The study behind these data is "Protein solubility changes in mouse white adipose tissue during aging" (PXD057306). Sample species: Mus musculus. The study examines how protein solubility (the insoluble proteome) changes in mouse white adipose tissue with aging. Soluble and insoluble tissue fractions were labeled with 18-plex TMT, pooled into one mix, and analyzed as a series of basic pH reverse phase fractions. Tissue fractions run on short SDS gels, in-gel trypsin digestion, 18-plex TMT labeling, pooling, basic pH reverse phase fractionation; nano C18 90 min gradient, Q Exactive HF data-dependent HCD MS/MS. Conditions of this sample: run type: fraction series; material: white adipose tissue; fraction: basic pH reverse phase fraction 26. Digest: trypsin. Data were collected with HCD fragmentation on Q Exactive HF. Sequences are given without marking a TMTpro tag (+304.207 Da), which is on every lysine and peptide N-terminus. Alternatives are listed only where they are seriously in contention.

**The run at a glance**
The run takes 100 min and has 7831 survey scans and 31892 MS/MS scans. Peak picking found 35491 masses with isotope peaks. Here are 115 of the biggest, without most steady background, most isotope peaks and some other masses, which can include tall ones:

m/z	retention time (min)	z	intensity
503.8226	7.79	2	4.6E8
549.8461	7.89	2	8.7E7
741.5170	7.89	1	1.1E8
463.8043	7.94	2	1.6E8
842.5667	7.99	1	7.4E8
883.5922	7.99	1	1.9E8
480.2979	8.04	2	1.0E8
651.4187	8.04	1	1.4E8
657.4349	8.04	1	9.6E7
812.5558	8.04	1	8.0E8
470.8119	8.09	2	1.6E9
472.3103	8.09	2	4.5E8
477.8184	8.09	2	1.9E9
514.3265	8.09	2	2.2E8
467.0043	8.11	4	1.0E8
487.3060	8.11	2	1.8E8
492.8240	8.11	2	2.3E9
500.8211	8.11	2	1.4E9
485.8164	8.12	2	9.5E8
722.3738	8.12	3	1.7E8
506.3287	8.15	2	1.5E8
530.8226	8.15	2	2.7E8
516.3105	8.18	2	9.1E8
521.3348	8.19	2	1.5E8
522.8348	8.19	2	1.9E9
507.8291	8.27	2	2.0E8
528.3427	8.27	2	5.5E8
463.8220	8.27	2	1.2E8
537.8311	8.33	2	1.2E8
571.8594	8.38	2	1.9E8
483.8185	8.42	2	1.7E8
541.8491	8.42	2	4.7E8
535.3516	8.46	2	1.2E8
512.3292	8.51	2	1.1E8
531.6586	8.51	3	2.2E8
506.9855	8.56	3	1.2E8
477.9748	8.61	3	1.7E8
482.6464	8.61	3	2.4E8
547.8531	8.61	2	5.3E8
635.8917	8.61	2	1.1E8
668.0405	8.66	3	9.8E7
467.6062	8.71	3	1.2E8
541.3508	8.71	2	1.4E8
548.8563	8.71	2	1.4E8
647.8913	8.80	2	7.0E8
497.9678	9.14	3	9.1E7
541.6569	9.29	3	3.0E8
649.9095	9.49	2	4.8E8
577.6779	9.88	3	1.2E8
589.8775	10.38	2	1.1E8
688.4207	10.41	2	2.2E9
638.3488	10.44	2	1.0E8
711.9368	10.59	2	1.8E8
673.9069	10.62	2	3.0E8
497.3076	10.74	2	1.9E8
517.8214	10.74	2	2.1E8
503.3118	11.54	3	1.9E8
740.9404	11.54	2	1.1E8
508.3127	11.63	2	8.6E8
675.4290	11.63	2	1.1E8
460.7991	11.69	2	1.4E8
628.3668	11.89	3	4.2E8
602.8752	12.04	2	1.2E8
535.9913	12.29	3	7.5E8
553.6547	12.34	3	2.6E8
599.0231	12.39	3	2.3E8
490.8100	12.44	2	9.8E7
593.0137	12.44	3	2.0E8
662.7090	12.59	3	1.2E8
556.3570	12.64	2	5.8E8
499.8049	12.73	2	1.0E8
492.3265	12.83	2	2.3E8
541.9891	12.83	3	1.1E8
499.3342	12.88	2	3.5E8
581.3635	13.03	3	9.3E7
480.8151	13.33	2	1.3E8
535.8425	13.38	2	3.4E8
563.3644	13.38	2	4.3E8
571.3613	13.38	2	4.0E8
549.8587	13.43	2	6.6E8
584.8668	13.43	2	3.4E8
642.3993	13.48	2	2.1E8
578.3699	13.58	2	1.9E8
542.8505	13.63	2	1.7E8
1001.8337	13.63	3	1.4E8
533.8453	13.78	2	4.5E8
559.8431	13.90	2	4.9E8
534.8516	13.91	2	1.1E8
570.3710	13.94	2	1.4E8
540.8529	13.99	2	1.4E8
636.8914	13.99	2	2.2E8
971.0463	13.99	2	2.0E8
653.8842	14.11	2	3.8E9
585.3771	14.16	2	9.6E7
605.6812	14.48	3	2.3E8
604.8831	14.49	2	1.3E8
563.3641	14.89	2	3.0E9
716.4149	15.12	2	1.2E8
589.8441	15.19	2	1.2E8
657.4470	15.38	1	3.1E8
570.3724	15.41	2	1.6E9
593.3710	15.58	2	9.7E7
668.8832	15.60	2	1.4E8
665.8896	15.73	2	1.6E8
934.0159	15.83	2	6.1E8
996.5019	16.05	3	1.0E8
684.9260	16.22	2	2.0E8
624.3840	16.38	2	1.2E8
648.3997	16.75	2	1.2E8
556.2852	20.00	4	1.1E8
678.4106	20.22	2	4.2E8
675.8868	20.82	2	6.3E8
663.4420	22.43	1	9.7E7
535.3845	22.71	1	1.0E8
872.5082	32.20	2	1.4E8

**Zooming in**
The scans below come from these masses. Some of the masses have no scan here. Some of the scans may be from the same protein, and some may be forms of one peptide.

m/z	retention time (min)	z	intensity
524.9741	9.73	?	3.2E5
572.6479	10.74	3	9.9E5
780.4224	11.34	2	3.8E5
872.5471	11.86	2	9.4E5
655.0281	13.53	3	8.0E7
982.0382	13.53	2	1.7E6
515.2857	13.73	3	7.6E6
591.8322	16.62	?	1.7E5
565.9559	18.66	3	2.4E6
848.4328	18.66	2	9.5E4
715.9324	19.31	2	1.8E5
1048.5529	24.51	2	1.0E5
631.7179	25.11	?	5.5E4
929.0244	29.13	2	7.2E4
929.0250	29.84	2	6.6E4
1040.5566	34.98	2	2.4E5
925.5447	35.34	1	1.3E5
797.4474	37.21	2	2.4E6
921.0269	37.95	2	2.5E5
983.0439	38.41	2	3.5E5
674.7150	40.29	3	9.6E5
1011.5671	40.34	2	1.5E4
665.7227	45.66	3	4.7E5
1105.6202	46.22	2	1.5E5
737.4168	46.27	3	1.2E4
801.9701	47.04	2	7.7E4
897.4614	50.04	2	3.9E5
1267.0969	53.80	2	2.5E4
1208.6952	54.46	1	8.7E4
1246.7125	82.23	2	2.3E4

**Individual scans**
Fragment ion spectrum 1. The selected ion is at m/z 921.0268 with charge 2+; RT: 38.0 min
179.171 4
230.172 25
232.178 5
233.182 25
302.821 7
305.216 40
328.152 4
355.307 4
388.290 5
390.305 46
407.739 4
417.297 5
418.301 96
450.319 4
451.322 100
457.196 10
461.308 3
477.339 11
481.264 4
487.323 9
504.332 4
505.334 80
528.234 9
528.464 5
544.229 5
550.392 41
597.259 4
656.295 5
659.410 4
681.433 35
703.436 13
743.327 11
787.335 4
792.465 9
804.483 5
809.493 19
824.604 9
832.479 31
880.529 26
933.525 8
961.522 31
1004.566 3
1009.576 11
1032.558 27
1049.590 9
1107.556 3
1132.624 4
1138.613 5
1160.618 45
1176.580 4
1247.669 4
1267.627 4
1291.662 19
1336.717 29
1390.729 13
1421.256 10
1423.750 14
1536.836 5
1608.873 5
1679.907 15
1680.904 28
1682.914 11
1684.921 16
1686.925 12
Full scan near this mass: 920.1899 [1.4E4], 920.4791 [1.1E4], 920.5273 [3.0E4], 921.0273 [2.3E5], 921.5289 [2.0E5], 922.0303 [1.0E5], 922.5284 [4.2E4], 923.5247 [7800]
Top hit: LSPTEEAQMVK
Certainty: 99%
Interpreted peaks:
* 305.216 = intact tag
* 328.152 = int PTE
* 390.305 = a1+
* 418.301 = b1+
* 451.322 = y1+
* 457.196 = int PTEE
* 477.339 = a2+
* 487.323 = b2-H2O+
* 505.334 = b2+
* 528.234 = int PTEEA
* 550.392 = y2+
* 656.295 = int PTEEAQ
* 681.433 = y3+
* 703.436 = b4+
* 792.465 = y4-NH3+
* 804.483 = a5+
* 809.493 = y4+
* 832.479 = b5+
* 880.529 = y5+
* 933.525 = a6+
* 961.522 = b6+
* 1004.566 = a7+
* 1009.576 = y6+
* 1032.558 = b7+
* 1132.624 = a8+
* 1138.613 = y7+
* 1160.618 = b8+
* 1291.662 = b9+
* 1336.717 = y9+
* 1390.729 = b10+
* 1423.750 = y10+

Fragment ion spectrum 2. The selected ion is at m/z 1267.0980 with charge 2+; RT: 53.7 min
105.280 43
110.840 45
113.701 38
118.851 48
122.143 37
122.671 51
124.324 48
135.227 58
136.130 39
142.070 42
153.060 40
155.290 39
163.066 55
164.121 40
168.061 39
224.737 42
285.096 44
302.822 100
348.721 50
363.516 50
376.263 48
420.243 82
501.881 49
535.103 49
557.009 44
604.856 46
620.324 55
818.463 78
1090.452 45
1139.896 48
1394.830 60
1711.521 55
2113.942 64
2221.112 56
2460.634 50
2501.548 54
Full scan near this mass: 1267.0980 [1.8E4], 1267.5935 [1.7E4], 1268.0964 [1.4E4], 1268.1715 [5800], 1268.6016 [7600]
Top hit: DTPPQGEESHSGDGSTLETER
Certainty: 60%
Alternative assignments: other 40%
Interpreted peaks:
* 420.243 = b1+
* 2113.942 = y20+

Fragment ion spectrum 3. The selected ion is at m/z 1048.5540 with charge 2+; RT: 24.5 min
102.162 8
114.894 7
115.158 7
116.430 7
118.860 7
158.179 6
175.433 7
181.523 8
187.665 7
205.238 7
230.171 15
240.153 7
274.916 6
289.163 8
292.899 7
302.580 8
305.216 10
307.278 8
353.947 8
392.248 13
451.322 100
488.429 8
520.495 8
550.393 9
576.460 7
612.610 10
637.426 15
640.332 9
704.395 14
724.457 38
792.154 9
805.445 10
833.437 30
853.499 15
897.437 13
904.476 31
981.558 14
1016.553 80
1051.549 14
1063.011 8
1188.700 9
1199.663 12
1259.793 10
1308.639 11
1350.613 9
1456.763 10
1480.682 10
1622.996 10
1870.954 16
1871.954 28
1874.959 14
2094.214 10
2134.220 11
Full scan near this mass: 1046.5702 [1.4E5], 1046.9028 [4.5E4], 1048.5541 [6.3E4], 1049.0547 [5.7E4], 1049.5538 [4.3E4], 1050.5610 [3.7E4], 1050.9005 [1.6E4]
Top hit: SM[Oxidation]TQEAFQESSVK
Certainty: 99%
Interpreted peaks:
* 305.216 = intact tag
* 392.248 = b1+
* 451.322 = y1+
* 550.393 = y2+
* 637.426 = y3+
* 640.332 = b3+
* 704.395 = b4-CH4SO+
* 724.457 = y4+
* 833.437 = b5-CH4SO+
* 853.499 = y5+
* 897.437 = b5+
* 904.476 = b6-CH4SO+
* 981.558 = y6+
* 1016.553 = prec-CH4SO++
* 1051.549 = b7-CH4SO+
* 1199.663 = y8+
* 1308.639 = b9-CH4SO+
* 1456.763 = y10+

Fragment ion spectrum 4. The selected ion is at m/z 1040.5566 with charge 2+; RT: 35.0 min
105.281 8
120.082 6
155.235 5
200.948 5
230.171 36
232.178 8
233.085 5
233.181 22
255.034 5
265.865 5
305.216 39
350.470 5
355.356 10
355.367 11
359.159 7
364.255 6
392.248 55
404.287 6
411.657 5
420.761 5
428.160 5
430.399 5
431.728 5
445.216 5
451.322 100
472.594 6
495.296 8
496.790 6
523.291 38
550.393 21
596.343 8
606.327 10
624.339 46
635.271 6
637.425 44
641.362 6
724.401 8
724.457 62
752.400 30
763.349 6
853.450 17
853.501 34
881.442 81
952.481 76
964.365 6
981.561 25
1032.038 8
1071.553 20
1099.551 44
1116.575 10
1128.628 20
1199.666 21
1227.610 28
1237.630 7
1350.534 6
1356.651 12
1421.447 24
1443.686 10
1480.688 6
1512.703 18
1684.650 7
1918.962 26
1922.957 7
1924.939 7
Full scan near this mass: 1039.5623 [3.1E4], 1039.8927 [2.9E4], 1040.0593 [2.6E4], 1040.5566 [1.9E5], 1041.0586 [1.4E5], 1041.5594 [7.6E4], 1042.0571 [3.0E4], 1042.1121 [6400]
Against scan 3, this peptide measures about 15.99 Da lighter. Recurring here: that scan's b1+, y1+, y2+, y3+, y4+, y5+, y6+ and y8+. Moved by the same mass: that scan's b3+ to 624.339, b5+ to 881.442.
Top hit: SMTQEAFQESSVK
Certainty: 99%
Interpreted peaks:
* 120.082 = imm(F)
* 305.216 = intact tag
* 359.159 = int TQE
* 364.255 = a1+
* 392.248 = b1+
* 451.322 = y1+
* 495.296 = a2+
* 523.291 = b2+
* 550.393 = y2+
* 596.343 = a3+
* 606.327 = b3-H2O+
* 624.339 = b3+
* 637.425 = y3+
* 724.401 = a4+
* 724.457 = y4+
* 752.400 = b4+
* 853.450 = a5+
* 853.501 = y5+
* 881.442 = b5+
* 952.481 = b6+
* 981.561 = y6+
* 1032.038 = prec-NH3++
* 1071.553 = a7+
* 1099.551 = b7+
* 1128.628 = y7+
* 1199.666 = y8+
* 1227.610 = b8+
* 1356.651 = b9+
* 1443.686 = b10+
* 1512.703 = b11-H2O+

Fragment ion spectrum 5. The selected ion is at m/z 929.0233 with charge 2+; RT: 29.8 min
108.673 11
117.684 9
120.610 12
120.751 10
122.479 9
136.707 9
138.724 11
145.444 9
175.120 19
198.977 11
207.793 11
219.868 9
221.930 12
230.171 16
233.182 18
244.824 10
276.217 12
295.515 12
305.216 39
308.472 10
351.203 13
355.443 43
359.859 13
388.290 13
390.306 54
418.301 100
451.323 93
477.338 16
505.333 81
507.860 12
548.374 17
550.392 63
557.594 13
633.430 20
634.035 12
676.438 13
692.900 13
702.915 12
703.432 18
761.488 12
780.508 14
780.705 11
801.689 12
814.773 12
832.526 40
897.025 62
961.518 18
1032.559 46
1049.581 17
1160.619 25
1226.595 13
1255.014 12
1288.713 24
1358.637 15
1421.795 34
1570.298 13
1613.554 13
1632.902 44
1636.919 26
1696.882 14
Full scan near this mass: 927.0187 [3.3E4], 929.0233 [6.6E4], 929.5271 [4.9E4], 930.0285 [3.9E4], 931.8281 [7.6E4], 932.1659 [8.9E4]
Against scan 1, the neutral mass is about 15.99 Da heavier. Recurring here: scan 1's b1+, b2+, b4+, b6+, b7+, b8+, y1+ and y2+.
Top hit: LSPTEEAQM[Oxidation]VK
Certainty: 99%
Interpreted peaks:
* 305.216 = intact tag
* 390.306 = a1+
* 418.301 = b1+
* 451.323 = y1+
* 477.338 = a2+
* 505.333 = b2+
* 550.392 = y2+
* 633.430 = y3-CH4SO+
* 703.432 = b4+
* 761.488 = y4-CH4SO+
* 832.526 = y5-CH4SO+
* 897.025 = prec-CH4SO++
* 961.518 = b6+
* 1032.559 = b7+
* 1160.619 = b8+
* 1288.713 = y9-CH4SO+

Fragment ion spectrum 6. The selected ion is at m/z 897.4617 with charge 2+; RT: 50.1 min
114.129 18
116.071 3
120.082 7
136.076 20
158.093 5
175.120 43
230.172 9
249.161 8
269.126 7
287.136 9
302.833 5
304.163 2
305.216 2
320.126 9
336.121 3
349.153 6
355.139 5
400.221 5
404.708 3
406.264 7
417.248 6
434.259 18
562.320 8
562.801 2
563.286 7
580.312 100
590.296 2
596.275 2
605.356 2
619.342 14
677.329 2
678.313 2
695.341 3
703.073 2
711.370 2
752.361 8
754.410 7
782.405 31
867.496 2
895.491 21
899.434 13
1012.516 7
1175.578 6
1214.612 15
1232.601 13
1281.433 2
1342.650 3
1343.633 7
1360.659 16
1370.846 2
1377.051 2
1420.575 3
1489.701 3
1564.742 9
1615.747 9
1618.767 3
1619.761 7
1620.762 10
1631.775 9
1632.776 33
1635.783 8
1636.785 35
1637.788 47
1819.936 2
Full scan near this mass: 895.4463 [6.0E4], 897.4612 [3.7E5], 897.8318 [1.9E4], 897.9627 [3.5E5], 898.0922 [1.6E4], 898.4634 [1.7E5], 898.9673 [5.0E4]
Top hit: EQGYIFGDYIER
Certainty: 99%
Interpreted peaks:
* 120.082 = imm(F)
* 136.076 = imm(Y)
* 158.093 = y1-NH3+
* 175.120 = y1+
* 287.136 = y2-NH3+
* 304.163 = y2+
* 305.216 = intact tag
* 320.126 = int FGD
* 336.121 = int GDY
* 349.153 = int QGY
* 400.221 = y3-NH3+
* 406.264 = a1+
* 417.248 = y3+
* 434.259 = b1+
* 562.320 = b2+
* 563.286 = y4-NH3+
* 580.312 = y4+
* 619.342 = b3+
* 677.329 = y5-H2O+
* 678.313 = y5-NH3+
* 695.341 = y5+
* 752.361 = y6+
* 754.410 = a4+
* 782.405 = b4+
* 867.496 = a5+
* 895.491 = b5+
* 899.434 = y7+
* 1012.516 = y8+
* 1175.578 = y9+
* 1214.612 = b8+
* 1232.601 = y10+
* 1342.650 = y11-H2O+
* 1343.633 = y11-NH3+
* 1360.659 = y11+

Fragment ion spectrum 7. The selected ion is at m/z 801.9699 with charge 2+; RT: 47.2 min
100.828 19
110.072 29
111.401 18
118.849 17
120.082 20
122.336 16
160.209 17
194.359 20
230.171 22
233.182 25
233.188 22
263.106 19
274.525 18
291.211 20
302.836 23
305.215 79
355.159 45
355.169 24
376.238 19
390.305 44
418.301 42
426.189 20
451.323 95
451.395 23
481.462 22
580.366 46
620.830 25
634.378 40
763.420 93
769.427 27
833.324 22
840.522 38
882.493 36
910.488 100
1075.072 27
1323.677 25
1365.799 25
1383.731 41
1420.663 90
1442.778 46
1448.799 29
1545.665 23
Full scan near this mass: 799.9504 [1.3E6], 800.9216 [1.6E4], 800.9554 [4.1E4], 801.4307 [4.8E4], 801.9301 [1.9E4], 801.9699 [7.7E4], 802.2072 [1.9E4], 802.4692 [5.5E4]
Top hit: ITDEFIEK
Certainty: 99%
Interpreted peaks:
* 120.082 = imm(F)
* 305.215 = intact tag
* 390.305 = a1+
* 418.301 = b1+
* 451.323 = y1+
* 580.366 = y2+
* 634.378 = b3+
* 763.420 = b4+
* 840.522 = y4+
* 882.493 = a5+
* 910.488 = b5+

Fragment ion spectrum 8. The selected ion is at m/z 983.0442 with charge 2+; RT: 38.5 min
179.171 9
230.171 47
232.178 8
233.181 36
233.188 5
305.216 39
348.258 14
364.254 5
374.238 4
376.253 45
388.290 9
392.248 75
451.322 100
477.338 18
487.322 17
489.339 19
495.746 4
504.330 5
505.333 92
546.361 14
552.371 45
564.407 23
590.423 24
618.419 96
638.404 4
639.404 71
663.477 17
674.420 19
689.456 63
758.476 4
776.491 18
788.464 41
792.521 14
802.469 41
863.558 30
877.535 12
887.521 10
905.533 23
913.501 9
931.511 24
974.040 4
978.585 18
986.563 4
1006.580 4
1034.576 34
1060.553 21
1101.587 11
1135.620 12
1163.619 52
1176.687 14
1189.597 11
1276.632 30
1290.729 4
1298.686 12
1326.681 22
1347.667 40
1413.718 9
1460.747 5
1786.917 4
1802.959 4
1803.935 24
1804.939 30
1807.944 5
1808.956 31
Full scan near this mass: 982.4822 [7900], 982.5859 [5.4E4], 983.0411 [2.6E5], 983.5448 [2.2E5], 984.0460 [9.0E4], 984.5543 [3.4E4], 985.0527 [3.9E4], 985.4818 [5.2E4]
Top hit: SLIASEEEYSTK
Certainty: 99%
Interpreted peaks:
* 305.216 = intact tag
* 364.254 = a1+
* 392.248 = b1+
* 451.322 = y1+
* 477.338 = a2+
* 487.322 = b2-H2O+
* 505.333 = b2+
* 552.371 = y2+
* 590.423 = a3+
* 618.419 = b3+
* 639.404 = y3+
* 689.456 = b4+
* 758.476 = b5-H2O+
* 776.491 = b5+
* 802.469 = y4+
* 877.535 = a6+
* 887.521 = b6-H2O+
* 905.533 = b6+
* 913.501 = y5-H2O+
* 931.511 = y5+
* 974.040 = prec-H2O++
* 1006.580 = a7+
* 1034.576 = b7+
* 1060.553 = y6+
* 1135.620 = a8+
* 1163.619 = b8+
* 1189.597 = y7+
* 1276.632 = y8+
* 1298.686 = a9+
* 1326.681 = b9+
* 1347.667 = y9+
* 1413.718 = b10+
* 1460.747 = y10+

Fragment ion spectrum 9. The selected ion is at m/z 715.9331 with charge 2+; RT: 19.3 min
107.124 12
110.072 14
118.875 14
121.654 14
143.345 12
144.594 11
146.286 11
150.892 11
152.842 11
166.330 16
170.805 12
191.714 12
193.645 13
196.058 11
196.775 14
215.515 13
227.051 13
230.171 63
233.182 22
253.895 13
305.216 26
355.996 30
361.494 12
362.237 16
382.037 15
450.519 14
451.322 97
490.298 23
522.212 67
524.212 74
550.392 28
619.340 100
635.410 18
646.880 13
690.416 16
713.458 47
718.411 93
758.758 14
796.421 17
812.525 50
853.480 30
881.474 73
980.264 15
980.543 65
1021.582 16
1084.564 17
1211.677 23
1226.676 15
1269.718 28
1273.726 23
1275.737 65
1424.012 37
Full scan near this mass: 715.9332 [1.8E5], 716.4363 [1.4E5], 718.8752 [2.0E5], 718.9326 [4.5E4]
Top hit: GQEVYVK
Certainty: 99%
Interpreted peaks:
* 305.216 = intact tag
* 362.237 = b1+
* 451.322 = y1+
* 490.298 = b2+
* 550.392 = y2+
* 619.340 = b3+
* 690.416 = a4+
* 713.458 = y3+
* 718.411 = b4+
* 812.525 = y4+
* 853.480 = a5+
* 881.474 = b5+
* 980.543 = b6+

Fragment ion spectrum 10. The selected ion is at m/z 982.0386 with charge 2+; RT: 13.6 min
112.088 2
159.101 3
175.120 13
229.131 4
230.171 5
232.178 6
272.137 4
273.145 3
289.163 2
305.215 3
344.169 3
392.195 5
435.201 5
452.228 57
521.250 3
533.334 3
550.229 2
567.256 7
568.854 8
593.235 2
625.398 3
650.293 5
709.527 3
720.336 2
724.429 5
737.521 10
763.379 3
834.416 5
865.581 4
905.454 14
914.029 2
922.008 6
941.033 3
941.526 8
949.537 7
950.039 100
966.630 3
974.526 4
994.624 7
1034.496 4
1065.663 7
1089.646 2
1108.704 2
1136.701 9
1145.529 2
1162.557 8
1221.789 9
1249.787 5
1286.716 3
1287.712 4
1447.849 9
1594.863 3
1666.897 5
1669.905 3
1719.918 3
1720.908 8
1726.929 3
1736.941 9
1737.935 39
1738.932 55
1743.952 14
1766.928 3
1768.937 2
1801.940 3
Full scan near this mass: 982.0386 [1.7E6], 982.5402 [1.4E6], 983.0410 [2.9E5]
Top hit: KQEAAIM[Oxidation]DYNR
Certainty: 99%
Interpreted peaks:
* 112.088 = imm(R-NH3)
* 175.120 = y1+
* 272.137 = y2-NH3+
* 289.163 = y2+
* 305.215 = intact tag
* 435.201 = y3-NH3+
* 452.228 = y3+
* 550.229 = y4-NH3+
* 567.256 = y4+
* 568.854 = b5++
* 625.398 = b6++
* 650.293 = y5-CH4SO+
* 709.527 = a1+
* 737.521 = b1+
* 763.379 = y6-CH4SO+
* 834.416 = y7-CH4SO+
* 865.581 = b2+
* 905.454 = y8-CH4SO+
* 950.039 = prec-CH4SO++
* 966.630 = a3+
* 994.624 = b3+
* 1034.496 = y9-CH4SO+
* 1065.663 = b4+
* 1108.704 = a5+
* 1136.701 = b5+
* 1162.557 = y10-CH4SO+
* 1221.789 = a6+
* 1249.787 = b6+
* 1447.849 = b8-CH4SO+

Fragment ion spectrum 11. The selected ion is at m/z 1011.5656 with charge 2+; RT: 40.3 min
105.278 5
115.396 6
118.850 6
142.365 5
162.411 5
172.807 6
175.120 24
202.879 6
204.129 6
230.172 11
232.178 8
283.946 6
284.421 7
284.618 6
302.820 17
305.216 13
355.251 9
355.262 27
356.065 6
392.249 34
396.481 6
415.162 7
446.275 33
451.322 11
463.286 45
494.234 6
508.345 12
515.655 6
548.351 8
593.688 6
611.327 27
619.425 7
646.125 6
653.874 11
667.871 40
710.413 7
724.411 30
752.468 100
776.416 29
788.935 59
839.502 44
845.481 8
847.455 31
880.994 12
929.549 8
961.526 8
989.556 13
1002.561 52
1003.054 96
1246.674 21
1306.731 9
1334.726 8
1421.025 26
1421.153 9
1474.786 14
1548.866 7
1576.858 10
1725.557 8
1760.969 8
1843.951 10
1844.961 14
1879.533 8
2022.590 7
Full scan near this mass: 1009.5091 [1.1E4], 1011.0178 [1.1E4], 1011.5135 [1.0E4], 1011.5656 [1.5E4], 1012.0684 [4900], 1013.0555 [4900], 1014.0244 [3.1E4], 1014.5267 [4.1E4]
Top hit: SRVESTEQLIEIASR
Certainty: 99%
Interpreted peaks:
* 175.120 = y1+
* 305.216 = intact tag
* 392.249 = b1+
* 446.275 = y4+
* 548.351 = b2+
* 611.327 = b8++
* 619.425 = a3+
* 667.871 = b9++
* 724.411 = b10++
* 788.935 = b11++
* 845.481 = b12++
* 880.994 = b13++
* 929.549 = y8+
* 1002.561 = prec-H2O++
* 1003.054 = prec-NH3++
* 1246.674 = y11+
* 1306.731 = a9+
* 1334.726 = b9+
* 1474.786 = y13+
* 1548.866 = a11+
* 1576.858 = b11+
* 1760.969 = b13+

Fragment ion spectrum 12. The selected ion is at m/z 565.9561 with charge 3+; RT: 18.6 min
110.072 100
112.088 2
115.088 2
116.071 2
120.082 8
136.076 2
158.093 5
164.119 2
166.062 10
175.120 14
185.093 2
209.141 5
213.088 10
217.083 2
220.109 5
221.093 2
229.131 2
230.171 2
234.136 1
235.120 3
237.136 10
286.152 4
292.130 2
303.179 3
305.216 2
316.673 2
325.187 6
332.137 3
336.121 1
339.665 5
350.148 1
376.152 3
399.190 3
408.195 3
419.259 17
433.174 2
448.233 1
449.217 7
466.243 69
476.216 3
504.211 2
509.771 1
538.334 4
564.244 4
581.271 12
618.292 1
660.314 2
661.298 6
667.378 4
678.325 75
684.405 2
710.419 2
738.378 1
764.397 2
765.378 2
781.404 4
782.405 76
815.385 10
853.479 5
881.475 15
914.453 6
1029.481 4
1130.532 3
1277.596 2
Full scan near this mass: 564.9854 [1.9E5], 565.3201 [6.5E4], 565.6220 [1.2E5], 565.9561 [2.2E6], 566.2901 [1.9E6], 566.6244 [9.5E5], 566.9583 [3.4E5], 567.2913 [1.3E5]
Top hit: NFTDVHPDYGAR
Certainty: 99%
Interpreted peaks:
* 110.072 = imm(H)
* 112.088 = imm(R-NH3)
* 120.082 = imm(F)
* 136.076 = imm(Y)
* 158.093 = y1-NH3+
* 175.120 = y1+
* 185.093 = int PD-CO
* 209.141 = int VH-CO
* 213.088 = int PD
* 217.083 = int TD
* 221.093 = int YG
* 229.131 = y2-NH3+
* 235.120 = int HP
* 237.136 = int VH
* 286.152 = y3-NH3+
* 292.130 = int YGA
* 303.179 = y3+
* 305.216 = intact tag
* 336.121 = int DYG
* 339.665 = y6++
* 350.148 = int HPD
* 376.152 = int PDY
* 399.190 = y7-H2O++
* 408.195 = y7++
* 419.259 = b1+
* 433.174 = int PDYG
* 448.233 = y4-H2O+
* 449.217 = y4-NH3+
* 466.243 = y4+
* 504.211 = int PDYGA
* 509.771 = b6++
* 538.334 = a2+
* 564.244 = y5-NH3+
* 581.271 = y5+
* 660.314 = y6-H2O+
* 661.298 = y6-NH3+
* 667.378 = b3+
* 678.325 = y6+
* 764.397 = b4-H2O+
* 765.378 = b4-NH3+
* 782.405 = b4+
* 815.385 = y7+
* 853.479 = a5+
* 881.475 = b5+
* 914.453 = y8+
* 1029.481 = y9+
* 1130.532 = y10+
* 1277.596 = y11+

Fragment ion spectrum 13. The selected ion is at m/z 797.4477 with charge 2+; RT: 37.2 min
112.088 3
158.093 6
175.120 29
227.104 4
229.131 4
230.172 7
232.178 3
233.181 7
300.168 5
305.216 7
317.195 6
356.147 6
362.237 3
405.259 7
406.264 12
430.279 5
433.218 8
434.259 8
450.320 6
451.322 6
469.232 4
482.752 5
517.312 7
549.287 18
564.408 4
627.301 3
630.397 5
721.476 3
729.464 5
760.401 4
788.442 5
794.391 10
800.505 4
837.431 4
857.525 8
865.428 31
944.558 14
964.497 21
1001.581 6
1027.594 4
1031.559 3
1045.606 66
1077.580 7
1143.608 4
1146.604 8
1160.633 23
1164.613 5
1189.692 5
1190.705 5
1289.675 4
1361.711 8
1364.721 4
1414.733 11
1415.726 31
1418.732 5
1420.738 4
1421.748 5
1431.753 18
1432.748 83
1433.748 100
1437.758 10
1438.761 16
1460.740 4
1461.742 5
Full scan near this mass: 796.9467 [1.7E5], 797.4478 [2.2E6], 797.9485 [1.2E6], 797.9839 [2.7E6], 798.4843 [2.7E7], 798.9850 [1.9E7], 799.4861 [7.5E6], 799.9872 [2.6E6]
Top hit: EDTSGAVLSLAAR
Certainty: 99%
Interpreted peaks:
* 112.088 = imm(R-NH3)
* 158.093 = y1-NH3+
* 175.120 = y1+
* 229.131 = y2-NH3+
* 300.168 = y3-NH3+
* 305.216 = intact tag
* 317.195 = y3+
* 406.264 = a1+
* 430.279 = y4+
* 434.259 = b1+
* 517.312 = y5+
* 549.287 = b2+
* 630.397 = y6+
* 729.464 = y7+
* 788.442 = prec-H2O++
* 794.391 = b5+
* 800.505 = y8+
* 837.431 = a6+
* 857.525 = y9+
* 865.428 = b6+
* 944.558 = y10+
* 964.497 = b7+
* 1027.594 = y11-H2O+
* 1045.606 = y11+
* 1077.580 = b8+
* 1143.608 = y12-NH3+
* 1146.604 = b9-H2O+
* 1160.633 = y12+
* 1164.613 = b9+

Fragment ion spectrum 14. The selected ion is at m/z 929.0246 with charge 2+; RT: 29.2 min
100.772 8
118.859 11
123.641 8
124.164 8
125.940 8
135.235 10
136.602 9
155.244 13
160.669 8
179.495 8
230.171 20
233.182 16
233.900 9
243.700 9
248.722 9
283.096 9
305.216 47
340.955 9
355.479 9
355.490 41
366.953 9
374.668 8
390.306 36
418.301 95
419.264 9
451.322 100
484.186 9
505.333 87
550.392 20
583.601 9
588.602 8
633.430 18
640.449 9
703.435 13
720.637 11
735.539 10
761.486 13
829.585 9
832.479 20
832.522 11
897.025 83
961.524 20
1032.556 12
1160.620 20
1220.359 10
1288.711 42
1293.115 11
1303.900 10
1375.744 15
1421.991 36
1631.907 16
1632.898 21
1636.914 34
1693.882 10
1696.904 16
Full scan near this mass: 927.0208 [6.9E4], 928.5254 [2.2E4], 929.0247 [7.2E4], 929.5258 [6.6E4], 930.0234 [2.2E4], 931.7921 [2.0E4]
Same precursor as scan 5. Shared peaks include scan 5's b1+, b2+, b4+, b6+, b7+, b8+, y1+ and y2+.
Top hit: LSPTEEAQM[Oxidation]VK
Certainty: 99%
Interpreted peaks:
* 305.216 = intact tag
* 390.306 = a1+
* 418.301 = b1+
* 451.322 = y1+
* 505.333 = b2+
* 550.392 = y2+
* 633.430 = y3-CH4SO+
* 703.435 = b4+
* 761.486 = y4-CH4SO+
* 832.479 = b5+
* 832.522 = y5-CH4SO+
* 897.025 = prec-CH4SO++
* 961.524 = b6+
* 1032.556 = b7+
* 1160.620 = b8+
* 1288.711 = y9-CH4SO+
* 1375.744 = y10-CH4SO+

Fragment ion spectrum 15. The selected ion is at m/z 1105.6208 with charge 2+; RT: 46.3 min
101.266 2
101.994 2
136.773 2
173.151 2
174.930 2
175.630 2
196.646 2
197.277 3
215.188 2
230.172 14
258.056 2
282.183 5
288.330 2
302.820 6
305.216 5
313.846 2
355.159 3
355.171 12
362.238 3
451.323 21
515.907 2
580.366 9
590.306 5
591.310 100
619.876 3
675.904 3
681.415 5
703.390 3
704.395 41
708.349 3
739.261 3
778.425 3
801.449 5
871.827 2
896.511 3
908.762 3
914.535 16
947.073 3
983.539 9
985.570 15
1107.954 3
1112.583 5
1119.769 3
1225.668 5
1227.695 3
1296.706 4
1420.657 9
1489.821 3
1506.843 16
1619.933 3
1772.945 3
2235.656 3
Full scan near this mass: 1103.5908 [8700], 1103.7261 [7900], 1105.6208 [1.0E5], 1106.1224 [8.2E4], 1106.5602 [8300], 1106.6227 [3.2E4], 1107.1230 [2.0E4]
Top hit: GNDIPLALESTNTEK
Certainty: 99%
Interpreted peaks:
* 282.183 = int PLA
* 305.216 = intact tag
* 362.238 = b1+
* 451.323 = y1+
* 580.366 = y2+
* 591.310 = b3+
* 681.415 = y3+
* 704.395 = b4+
* 778.425 = y4-NH3+
* 801.449 = b5+
* 896.511 = y5+
* 914.535 = b6+
* 983.539 = y6+
* 985.570 = b7+
* 1112.583 = y7+
* 1225.668 = y8+
* 1227.695 = b9+
* 1296.706 = y9+
* 1489.821 = y11-NH3+
* 1506.843 = y11+
* 1619.933 = y12+

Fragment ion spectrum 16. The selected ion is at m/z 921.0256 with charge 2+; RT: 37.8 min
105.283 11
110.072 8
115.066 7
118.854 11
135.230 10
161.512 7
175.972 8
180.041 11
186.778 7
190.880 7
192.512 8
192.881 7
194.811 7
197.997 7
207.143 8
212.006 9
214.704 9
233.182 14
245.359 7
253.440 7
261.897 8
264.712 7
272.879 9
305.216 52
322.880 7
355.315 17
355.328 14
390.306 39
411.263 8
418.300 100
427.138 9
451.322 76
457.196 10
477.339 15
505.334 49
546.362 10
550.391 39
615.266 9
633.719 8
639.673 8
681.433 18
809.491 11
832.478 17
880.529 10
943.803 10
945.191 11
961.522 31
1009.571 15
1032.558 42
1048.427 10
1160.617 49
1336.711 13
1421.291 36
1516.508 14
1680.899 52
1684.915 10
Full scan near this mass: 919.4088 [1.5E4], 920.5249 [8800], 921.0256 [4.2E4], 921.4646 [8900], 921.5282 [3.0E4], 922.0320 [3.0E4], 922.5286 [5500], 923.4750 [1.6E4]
Same precursor as scan 1 and at about the same time. The peaks in common include scan 1's b8+, y1+, y2+, y3+, y4+, y5+, y6+ and y9+.
Top hit: LSPTEEAQMVK
Certainty: 99%
Interpreted peaks:
* 305.216 = intact tag
* 390.306 = a1+
* 418.300 = b1+
* 451.322 = y1+
* 457.196 = int PTEE
* 477.339 = a2+
* 505.334 = b2+
* 550.391 = y2+
* 681.433 = y3+
* 809.491 = y4+
* 832.478 = b5+
* 880.529 = y5+
* 961.522 = b6+
* 1009.571 = y6+
* 1032.558 = b7+
* 1160.617 = b8+
* 1336.711 = y9+

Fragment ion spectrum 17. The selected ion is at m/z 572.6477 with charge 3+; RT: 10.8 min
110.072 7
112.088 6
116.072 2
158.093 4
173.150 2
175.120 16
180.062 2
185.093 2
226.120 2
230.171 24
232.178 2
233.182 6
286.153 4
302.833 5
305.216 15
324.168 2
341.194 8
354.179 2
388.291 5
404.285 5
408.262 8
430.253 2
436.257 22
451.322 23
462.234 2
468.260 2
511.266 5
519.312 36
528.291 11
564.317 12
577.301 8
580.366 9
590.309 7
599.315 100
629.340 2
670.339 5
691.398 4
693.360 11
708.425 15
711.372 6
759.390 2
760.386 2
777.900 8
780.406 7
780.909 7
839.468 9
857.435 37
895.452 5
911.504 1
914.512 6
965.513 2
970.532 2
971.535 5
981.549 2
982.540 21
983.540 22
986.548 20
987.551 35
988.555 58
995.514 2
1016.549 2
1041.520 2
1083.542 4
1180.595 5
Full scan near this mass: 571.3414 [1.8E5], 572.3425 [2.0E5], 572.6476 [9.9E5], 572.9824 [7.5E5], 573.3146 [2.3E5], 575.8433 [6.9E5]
Top hit: VDPSRPMTPQQR
Certainty: 99%
Interpreted peaks:
* 112.088 = imm(R-NH3)
* 158.093 = y1-NH3+
* 175.120 = y1+
* 286.153 = y2-NH3+
* 305.216 = intact tag
* 341.194 = int PSR
* 354.179 = int PQQ
* 404.285 = b1+
* 430.253 = b5++
* 511.266 = y4-NH3+
* 519.312 = b2+
* 528.291 = y4+
* 590.309 = y10-H2O++
* 599.315 = y10++
* 629.340 = y5+
* 670.339 = int PSRPMT
* 760.386 = y6+
* 857.435 = y7+
* 1083.542 = y9-NH3+
* 1180.595 = y10-NH3+

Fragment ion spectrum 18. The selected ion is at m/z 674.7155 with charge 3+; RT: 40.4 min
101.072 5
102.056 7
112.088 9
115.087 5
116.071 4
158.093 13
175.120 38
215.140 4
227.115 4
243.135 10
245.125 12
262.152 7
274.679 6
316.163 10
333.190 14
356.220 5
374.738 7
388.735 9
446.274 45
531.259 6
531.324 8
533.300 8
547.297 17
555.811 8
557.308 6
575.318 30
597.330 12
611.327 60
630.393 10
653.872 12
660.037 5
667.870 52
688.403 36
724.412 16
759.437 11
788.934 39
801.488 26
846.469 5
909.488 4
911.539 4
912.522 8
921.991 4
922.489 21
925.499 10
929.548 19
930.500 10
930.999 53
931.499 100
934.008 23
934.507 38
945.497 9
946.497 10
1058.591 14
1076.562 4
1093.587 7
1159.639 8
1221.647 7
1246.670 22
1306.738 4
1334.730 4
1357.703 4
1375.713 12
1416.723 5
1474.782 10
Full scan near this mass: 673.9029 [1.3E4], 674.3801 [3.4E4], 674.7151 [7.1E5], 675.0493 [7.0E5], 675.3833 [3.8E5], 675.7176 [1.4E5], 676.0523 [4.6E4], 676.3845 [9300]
Same neutral mass as scan 11, at another charge and at about the same time. Shared peaks include scan 11's b9++, b10++, b11++, y1+, y4+, y8+, y11+ and y13+.
Top hit: SRVESTEQLIEIASR
Certainty: 99%
Interpreted peaks:
* 101.072 = imm(Q)
* 102.056 = imm(E)
* 112.088 = imm(R-NH3)
* 158.093 = y1-NH3+
* 175.120 = y1+
* 215.140 = int IE-CO
* 243.135 = int IE
* 245.125 = y2-NH3+
* 262.152 = y2+
* 274.679 = b2++
* 316.163 = y3-NH3+
* 333.190 = y3+
* 356.220 = int LIE
* 388.735 = b4++
* 446.274 = y4+
* 531.324 = b2-NH3+
* 547.297 = b7++
* 557.308 = y5-H2O+
* 575.318 = y5+
* 611.327 = b8++
* 630.393 = b3-NH3+
* 667.870 = b9++
* 688.403 = y6+
* 724.412 = b10++
* 759.437 = b4-NH3+
* 788.934 = b11++
* 801.488 = y7+
* 846.469 = b5-NH3+
* 911.539 = y8-H2O+
* 912.522 = y8-NH3+
* 929.548 = y8+
* 1058.591 = y9+
* 1076.562 = b7-NH3+
* 1093.587 = b7+
* 1159.639 = y10+
* 1221.647 = b8+
* 1246.670 = y11+
* 1306.738 = a9+
* 1334.730 = b9+
* 1357.703 = y12-H2O+
* 1375.713 = y12+
* 1474.782 = y13+

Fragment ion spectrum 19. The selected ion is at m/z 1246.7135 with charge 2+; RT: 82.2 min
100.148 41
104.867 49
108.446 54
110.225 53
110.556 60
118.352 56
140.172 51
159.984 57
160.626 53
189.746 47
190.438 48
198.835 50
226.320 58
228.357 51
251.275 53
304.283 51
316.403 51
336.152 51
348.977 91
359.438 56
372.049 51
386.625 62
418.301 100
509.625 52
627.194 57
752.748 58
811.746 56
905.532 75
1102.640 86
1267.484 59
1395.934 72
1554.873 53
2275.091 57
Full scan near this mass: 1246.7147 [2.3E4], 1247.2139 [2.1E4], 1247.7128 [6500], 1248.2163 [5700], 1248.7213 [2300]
Top hit: LVVLDEELEGVSPDELK
Certainty: 55%
Alternative assignments: other 45%
Interpreted peaks:
* 418.301 = b1+
* 905.532 = y5+
* 1102.640 = b7+

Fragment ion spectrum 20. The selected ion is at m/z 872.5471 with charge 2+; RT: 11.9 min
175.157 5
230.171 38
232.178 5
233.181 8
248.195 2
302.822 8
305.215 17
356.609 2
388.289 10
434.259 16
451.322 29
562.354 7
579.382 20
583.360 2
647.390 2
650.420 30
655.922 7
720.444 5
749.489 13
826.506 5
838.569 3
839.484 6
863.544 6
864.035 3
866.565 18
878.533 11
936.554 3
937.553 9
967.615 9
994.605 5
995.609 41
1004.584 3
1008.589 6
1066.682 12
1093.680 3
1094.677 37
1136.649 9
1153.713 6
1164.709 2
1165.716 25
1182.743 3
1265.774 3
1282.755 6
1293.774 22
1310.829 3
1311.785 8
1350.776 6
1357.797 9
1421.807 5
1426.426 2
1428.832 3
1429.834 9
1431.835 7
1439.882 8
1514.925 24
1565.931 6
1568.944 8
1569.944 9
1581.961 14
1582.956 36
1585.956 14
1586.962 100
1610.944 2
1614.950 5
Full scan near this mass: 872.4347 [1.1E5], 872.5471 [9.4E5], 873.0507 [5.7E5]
Top hit: EKEVAQK
Certainty: 99%
Interpreted peaks:
* 305.215 = intact tag
* 434.259 = b1+
* 451.322 = y1+
* 562.354 = y2-NH3+
* 579.382 = y2+
* 583.360 = b5++
* 647.390 = b6++
* 650.420 = y3+
* 655.922 = y6++
* 749.489 = y4+
* 838.569 = a2+
* 863.544 = prec-H2O++
* 864.035 = prec-NH3++
* 866.565 = b2+
* 878.533 = y5+
* 967.615 = a3+
* 995.609 = b3+
* 1066.682 = a4+
* 1094.677 = b4+
* 1165.716 = b5+
* 1265.774 = a6+
* 1293.774 = b6+
* 1310.829 = y6+

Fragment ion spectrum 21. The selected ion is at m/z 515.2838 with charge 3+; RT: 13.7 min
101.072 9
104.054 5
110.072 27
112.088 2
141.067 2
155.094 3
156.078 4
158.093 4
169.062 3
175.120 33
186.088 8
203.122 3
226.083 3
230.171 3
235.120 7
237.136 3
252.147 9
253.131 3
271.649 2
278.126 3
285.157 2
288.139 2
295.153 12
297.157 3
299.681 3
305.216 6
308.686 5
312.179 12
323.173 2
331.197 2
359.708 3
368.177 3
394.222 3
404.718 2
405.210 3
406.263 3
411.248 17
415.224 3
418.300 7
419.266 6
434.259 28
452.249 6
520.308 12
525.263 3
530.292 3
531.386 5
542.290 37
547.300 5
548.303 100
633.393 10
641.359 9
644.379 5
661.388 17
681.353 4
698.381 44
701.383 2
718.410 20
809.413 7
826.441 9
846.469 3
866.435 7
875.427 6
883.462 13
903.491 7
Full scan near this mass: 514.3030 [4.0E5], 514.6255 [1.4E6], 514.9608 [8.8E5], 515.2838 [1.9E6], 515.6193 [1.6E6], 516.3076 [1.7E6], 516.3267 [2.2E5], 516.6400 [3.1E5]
Top hit: ENLGQGVMVHR
Certainty: 90%
Interpreted peaks:
* 101.072 = imm(Q)
* 104.054 = imm(M)
* 110.072 = imm(H)
* 112.088 = imm(R-NH3)
* 158.093 = y1-NH3+
* 175.120 = y1+
* 186.088 = int GQ
* 237.136 = int VH
* 271.649 = y4++
* 285.157 = int NLG
* 288.139 = int GVM
* 295.153 = y2-NH3+
* 305.216 = intact tag
* 312.179 = y2+
* 368.177 = int MVH
* 394.222 = y3-NH3+
* 405.210 = y7-NH3++
* 406.263 = a1+
* 411.248 = y3+
* 434.259 = b1+
* 520.308 = a2+
* 525.263 = y4-NH3+
* 530.292 = b2-H2O+
* 542.290 = y4+
* 548.303 = b2+
* 633.393 = a3+
* 641.359 = y5+
* 661.388 = b3+
* 681.353 = y6-NH3+
* 698.381 = y6+
* 701.383 = b4-NH3+
* 718.410 = b4+
* 809.413 = y7-NH3+
* 826.441 = y7+
* 846.469 = b5+
* 866.435 = y8-NH3+
* 883.462 = y8+
* 903.491 = b6+

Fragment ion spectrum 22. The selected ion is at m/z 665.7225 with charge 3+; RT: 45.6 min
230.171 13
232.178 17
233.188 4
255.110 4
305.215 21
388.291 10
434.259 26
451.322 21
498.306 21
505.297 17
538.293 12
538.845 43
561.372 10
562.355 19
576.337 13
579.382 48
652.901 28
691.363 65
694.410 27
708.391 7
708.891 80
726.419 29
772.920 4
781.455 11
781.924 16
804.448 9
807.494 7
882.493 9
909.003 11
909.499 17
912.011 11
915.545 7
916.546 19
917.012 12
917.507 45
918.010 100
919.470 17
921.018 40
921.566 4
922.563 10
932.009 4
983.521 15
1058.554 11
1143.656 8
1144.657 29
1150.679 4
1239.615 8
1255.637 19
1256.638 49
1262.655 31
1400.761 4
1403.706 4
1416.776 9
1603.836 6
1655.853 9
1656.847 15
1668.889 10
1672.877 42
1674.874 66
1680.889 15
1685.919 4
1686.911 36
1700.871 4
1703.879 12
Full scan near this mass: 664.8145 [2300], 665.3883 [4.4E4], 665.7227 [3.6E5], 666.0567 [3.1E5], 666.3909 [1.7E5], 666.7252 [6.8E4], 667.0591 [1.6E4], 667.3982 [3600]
Top hit: EAADLDRLIDQK
Certainty: 99%
Interpreted peaks:
* 305.215 = intact tag
* 434.259 = b1+
* 451.322 = y1+
* 498.306 = int LDRL
* 505.297 = b2+
* 538.293 = b7++
* 538.845 = y6++
* 561.372 = y2-H2O+
* 562.355 = y2-NH3+
* 576.337 = b3+
* 579.382 = y2+
* 652.901 = y8++
* 691.363 = b4+
* 694.410 = y3+
* 708.891 = b10++
* 772.920 = b11++
* 781.455 = y11++
* 804.448 = b5+
* 807.494 = y4+
* 919.470 = b6+
* 1058.554 = b7-NH3+
* 1416.776 = b10+

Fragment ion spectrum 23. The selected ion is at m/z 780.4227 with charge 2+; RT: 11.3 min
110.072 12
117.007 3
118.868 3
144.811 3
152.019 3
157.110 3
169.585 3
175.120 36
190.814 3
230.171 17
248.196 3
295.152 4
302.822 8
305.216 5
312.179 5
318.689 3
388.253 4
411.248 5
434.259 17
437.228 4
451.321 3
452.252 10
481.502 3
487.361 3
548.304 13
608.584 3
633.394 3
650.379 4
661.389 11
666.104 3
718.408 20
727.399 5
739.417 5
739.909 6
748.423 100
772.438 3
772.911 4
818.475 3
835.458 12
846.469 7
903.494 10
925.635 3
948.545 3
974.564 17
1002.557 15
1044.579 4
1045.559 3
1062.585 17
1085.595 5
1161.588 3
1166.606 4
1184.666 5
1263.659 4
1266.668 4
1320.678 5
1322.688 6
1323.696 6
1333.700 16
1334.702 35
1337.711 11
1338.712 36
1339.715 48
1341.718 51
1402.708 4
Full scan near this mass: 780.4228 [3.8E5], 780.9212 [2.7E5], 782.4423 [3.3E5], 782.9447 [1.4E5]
Against scan 21, this peptide measures about 16.00 Da heavier. Shared peaks include scan 21's b2+, b3+, b4+, b5+, b6+, y1+, y2+ and y3+.
Top hit: ENLGQGVM[Oxidation]VHR
Certainty: 99%
Interpreted peaks:
* 110.072 = imm(H)
* 157.110 = y1-H2O+
* 175.120 = y1+
* 295.152 = y2-NH3+
* 305.216 = intact tag
* 312.179 = y2+
* 411.248 = y3+
* 434.259 = b1+
* 548.304 = b2+
* 633.394 = a3+
* 650.379 = y6-CH4SO+
* 661.389 = b3+
* 718.408 = b4+
* 748.423 = prec-CH4SO++
* 818.475 = a5+
* 835.458 = y8-CH4SO+
* 846.469 = b5+
* 903.494 = b6+
* 948.545 = y9-CH4SO+
* 974.564 = a7+
* 1002.557 = b7+
* 1062.585 = y10-CH4SO+
* 1085.595 = b8-CH4SO+
* 1184.666 = b9-CH4SO+

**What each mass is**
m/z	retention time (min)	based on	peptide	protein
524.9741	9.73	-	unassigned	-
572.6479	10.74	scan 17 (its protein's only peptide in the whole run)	VDPSRPMTPQQR	Aebp1 (rests on one peptide)
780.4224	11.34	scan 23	ENLGQGVM[Oxidation]VHR	Ephx1
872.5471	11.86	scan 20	EKEVAQK	Itih3
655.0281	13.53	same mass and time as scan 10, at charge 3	KQEAAIM[Oxidation]DYNR	Lamc1
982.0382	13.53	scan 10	KQEAAIM[Oxidation]DYNR	Lamc1
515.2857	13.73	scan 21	ENLGQGVMVHR	Ephx1
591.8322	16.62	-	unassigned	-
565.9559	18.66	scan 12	NFTDVHPDYGAR	Cat
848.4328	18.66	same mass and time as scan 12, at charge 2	NFTDVHPDYGAR	Cat
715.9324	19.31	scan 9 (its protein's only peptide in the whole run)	GQEVYVK	Tek (rests on one peptide)
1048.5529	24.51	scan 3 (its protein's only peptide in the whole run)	SM[Oxidation]TQEAFQESSVK	Sun2 (rests on one peptide)
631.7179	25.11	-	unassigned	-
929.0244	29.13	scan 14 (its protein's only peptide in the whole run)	LSPTEEAQM[Oxidation]VK	Ldhal6b (rests on one peptide)
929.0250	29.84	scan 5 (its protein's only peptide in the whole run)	LSPTEEAQM[Oxidation]VK	Ldhal6b (rests on one peptide)
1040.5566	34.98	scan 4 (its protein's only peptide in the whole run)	SMTQEAFQESSVK	Sun2 (rests on one peptide)
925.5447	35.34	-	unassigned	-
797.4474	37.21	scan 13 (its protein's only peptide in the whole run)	EDTSGAVLSLAAR	Nid2 (rests on one peptide)
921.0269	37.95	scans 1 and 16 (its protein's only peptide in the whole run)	LSPTEEAQMVK	Ldhal6b (rests on one peptide)
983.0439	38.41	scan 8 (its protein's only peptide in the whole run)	SLIASEEEYSTK	Tpm2 (rests on one peptide)
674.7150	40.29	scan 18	SRVESTEQLIEIASR	Lamc1
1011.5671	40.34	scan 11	SRVESTEQLIEIASR	Lamc1
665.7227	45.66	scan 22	EAADLDRLIDQK	Lamc1
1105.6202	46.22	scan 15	GNDIPLALESTNTEK	Huwe1
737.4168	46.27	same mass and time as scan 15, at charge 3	GNDIPLALESTNTEK	Huwe1
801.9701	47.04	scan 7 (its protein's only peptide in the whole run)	ITDEFIEK	Lix1l (rests on one peptide)
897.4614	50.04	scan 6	EQGYIFGDYIER	Itih3
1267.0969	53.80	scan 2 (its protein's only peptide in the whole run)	DTPPQGEESHSGDGSTLETER (uncertain)	Ncaph, if the peptide is right (rests on one peptide)
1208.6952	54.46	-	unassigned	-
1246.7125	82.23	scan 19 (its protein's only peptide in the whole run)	LVVLDEELEGVSPDELK (uncertain)	Gmfb, if the peptide is right (rests on one peptide)

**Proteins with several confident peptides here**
- Scans 6 and 20: 2 peptides of Inter-alpha-trypsin inhibitor heavy chain H3 (Itih3, Q61704). These scans cover residues 107-113 and 545-556 of its 889 residues.
- Scans 10, 11, 18 and 22: 3 peptides of Laminin subunit gamma-1 (Lamc1, P02468). These scans cover residues 1134-1148, 1290-1301 and 1565-1575 of its 1607 residues.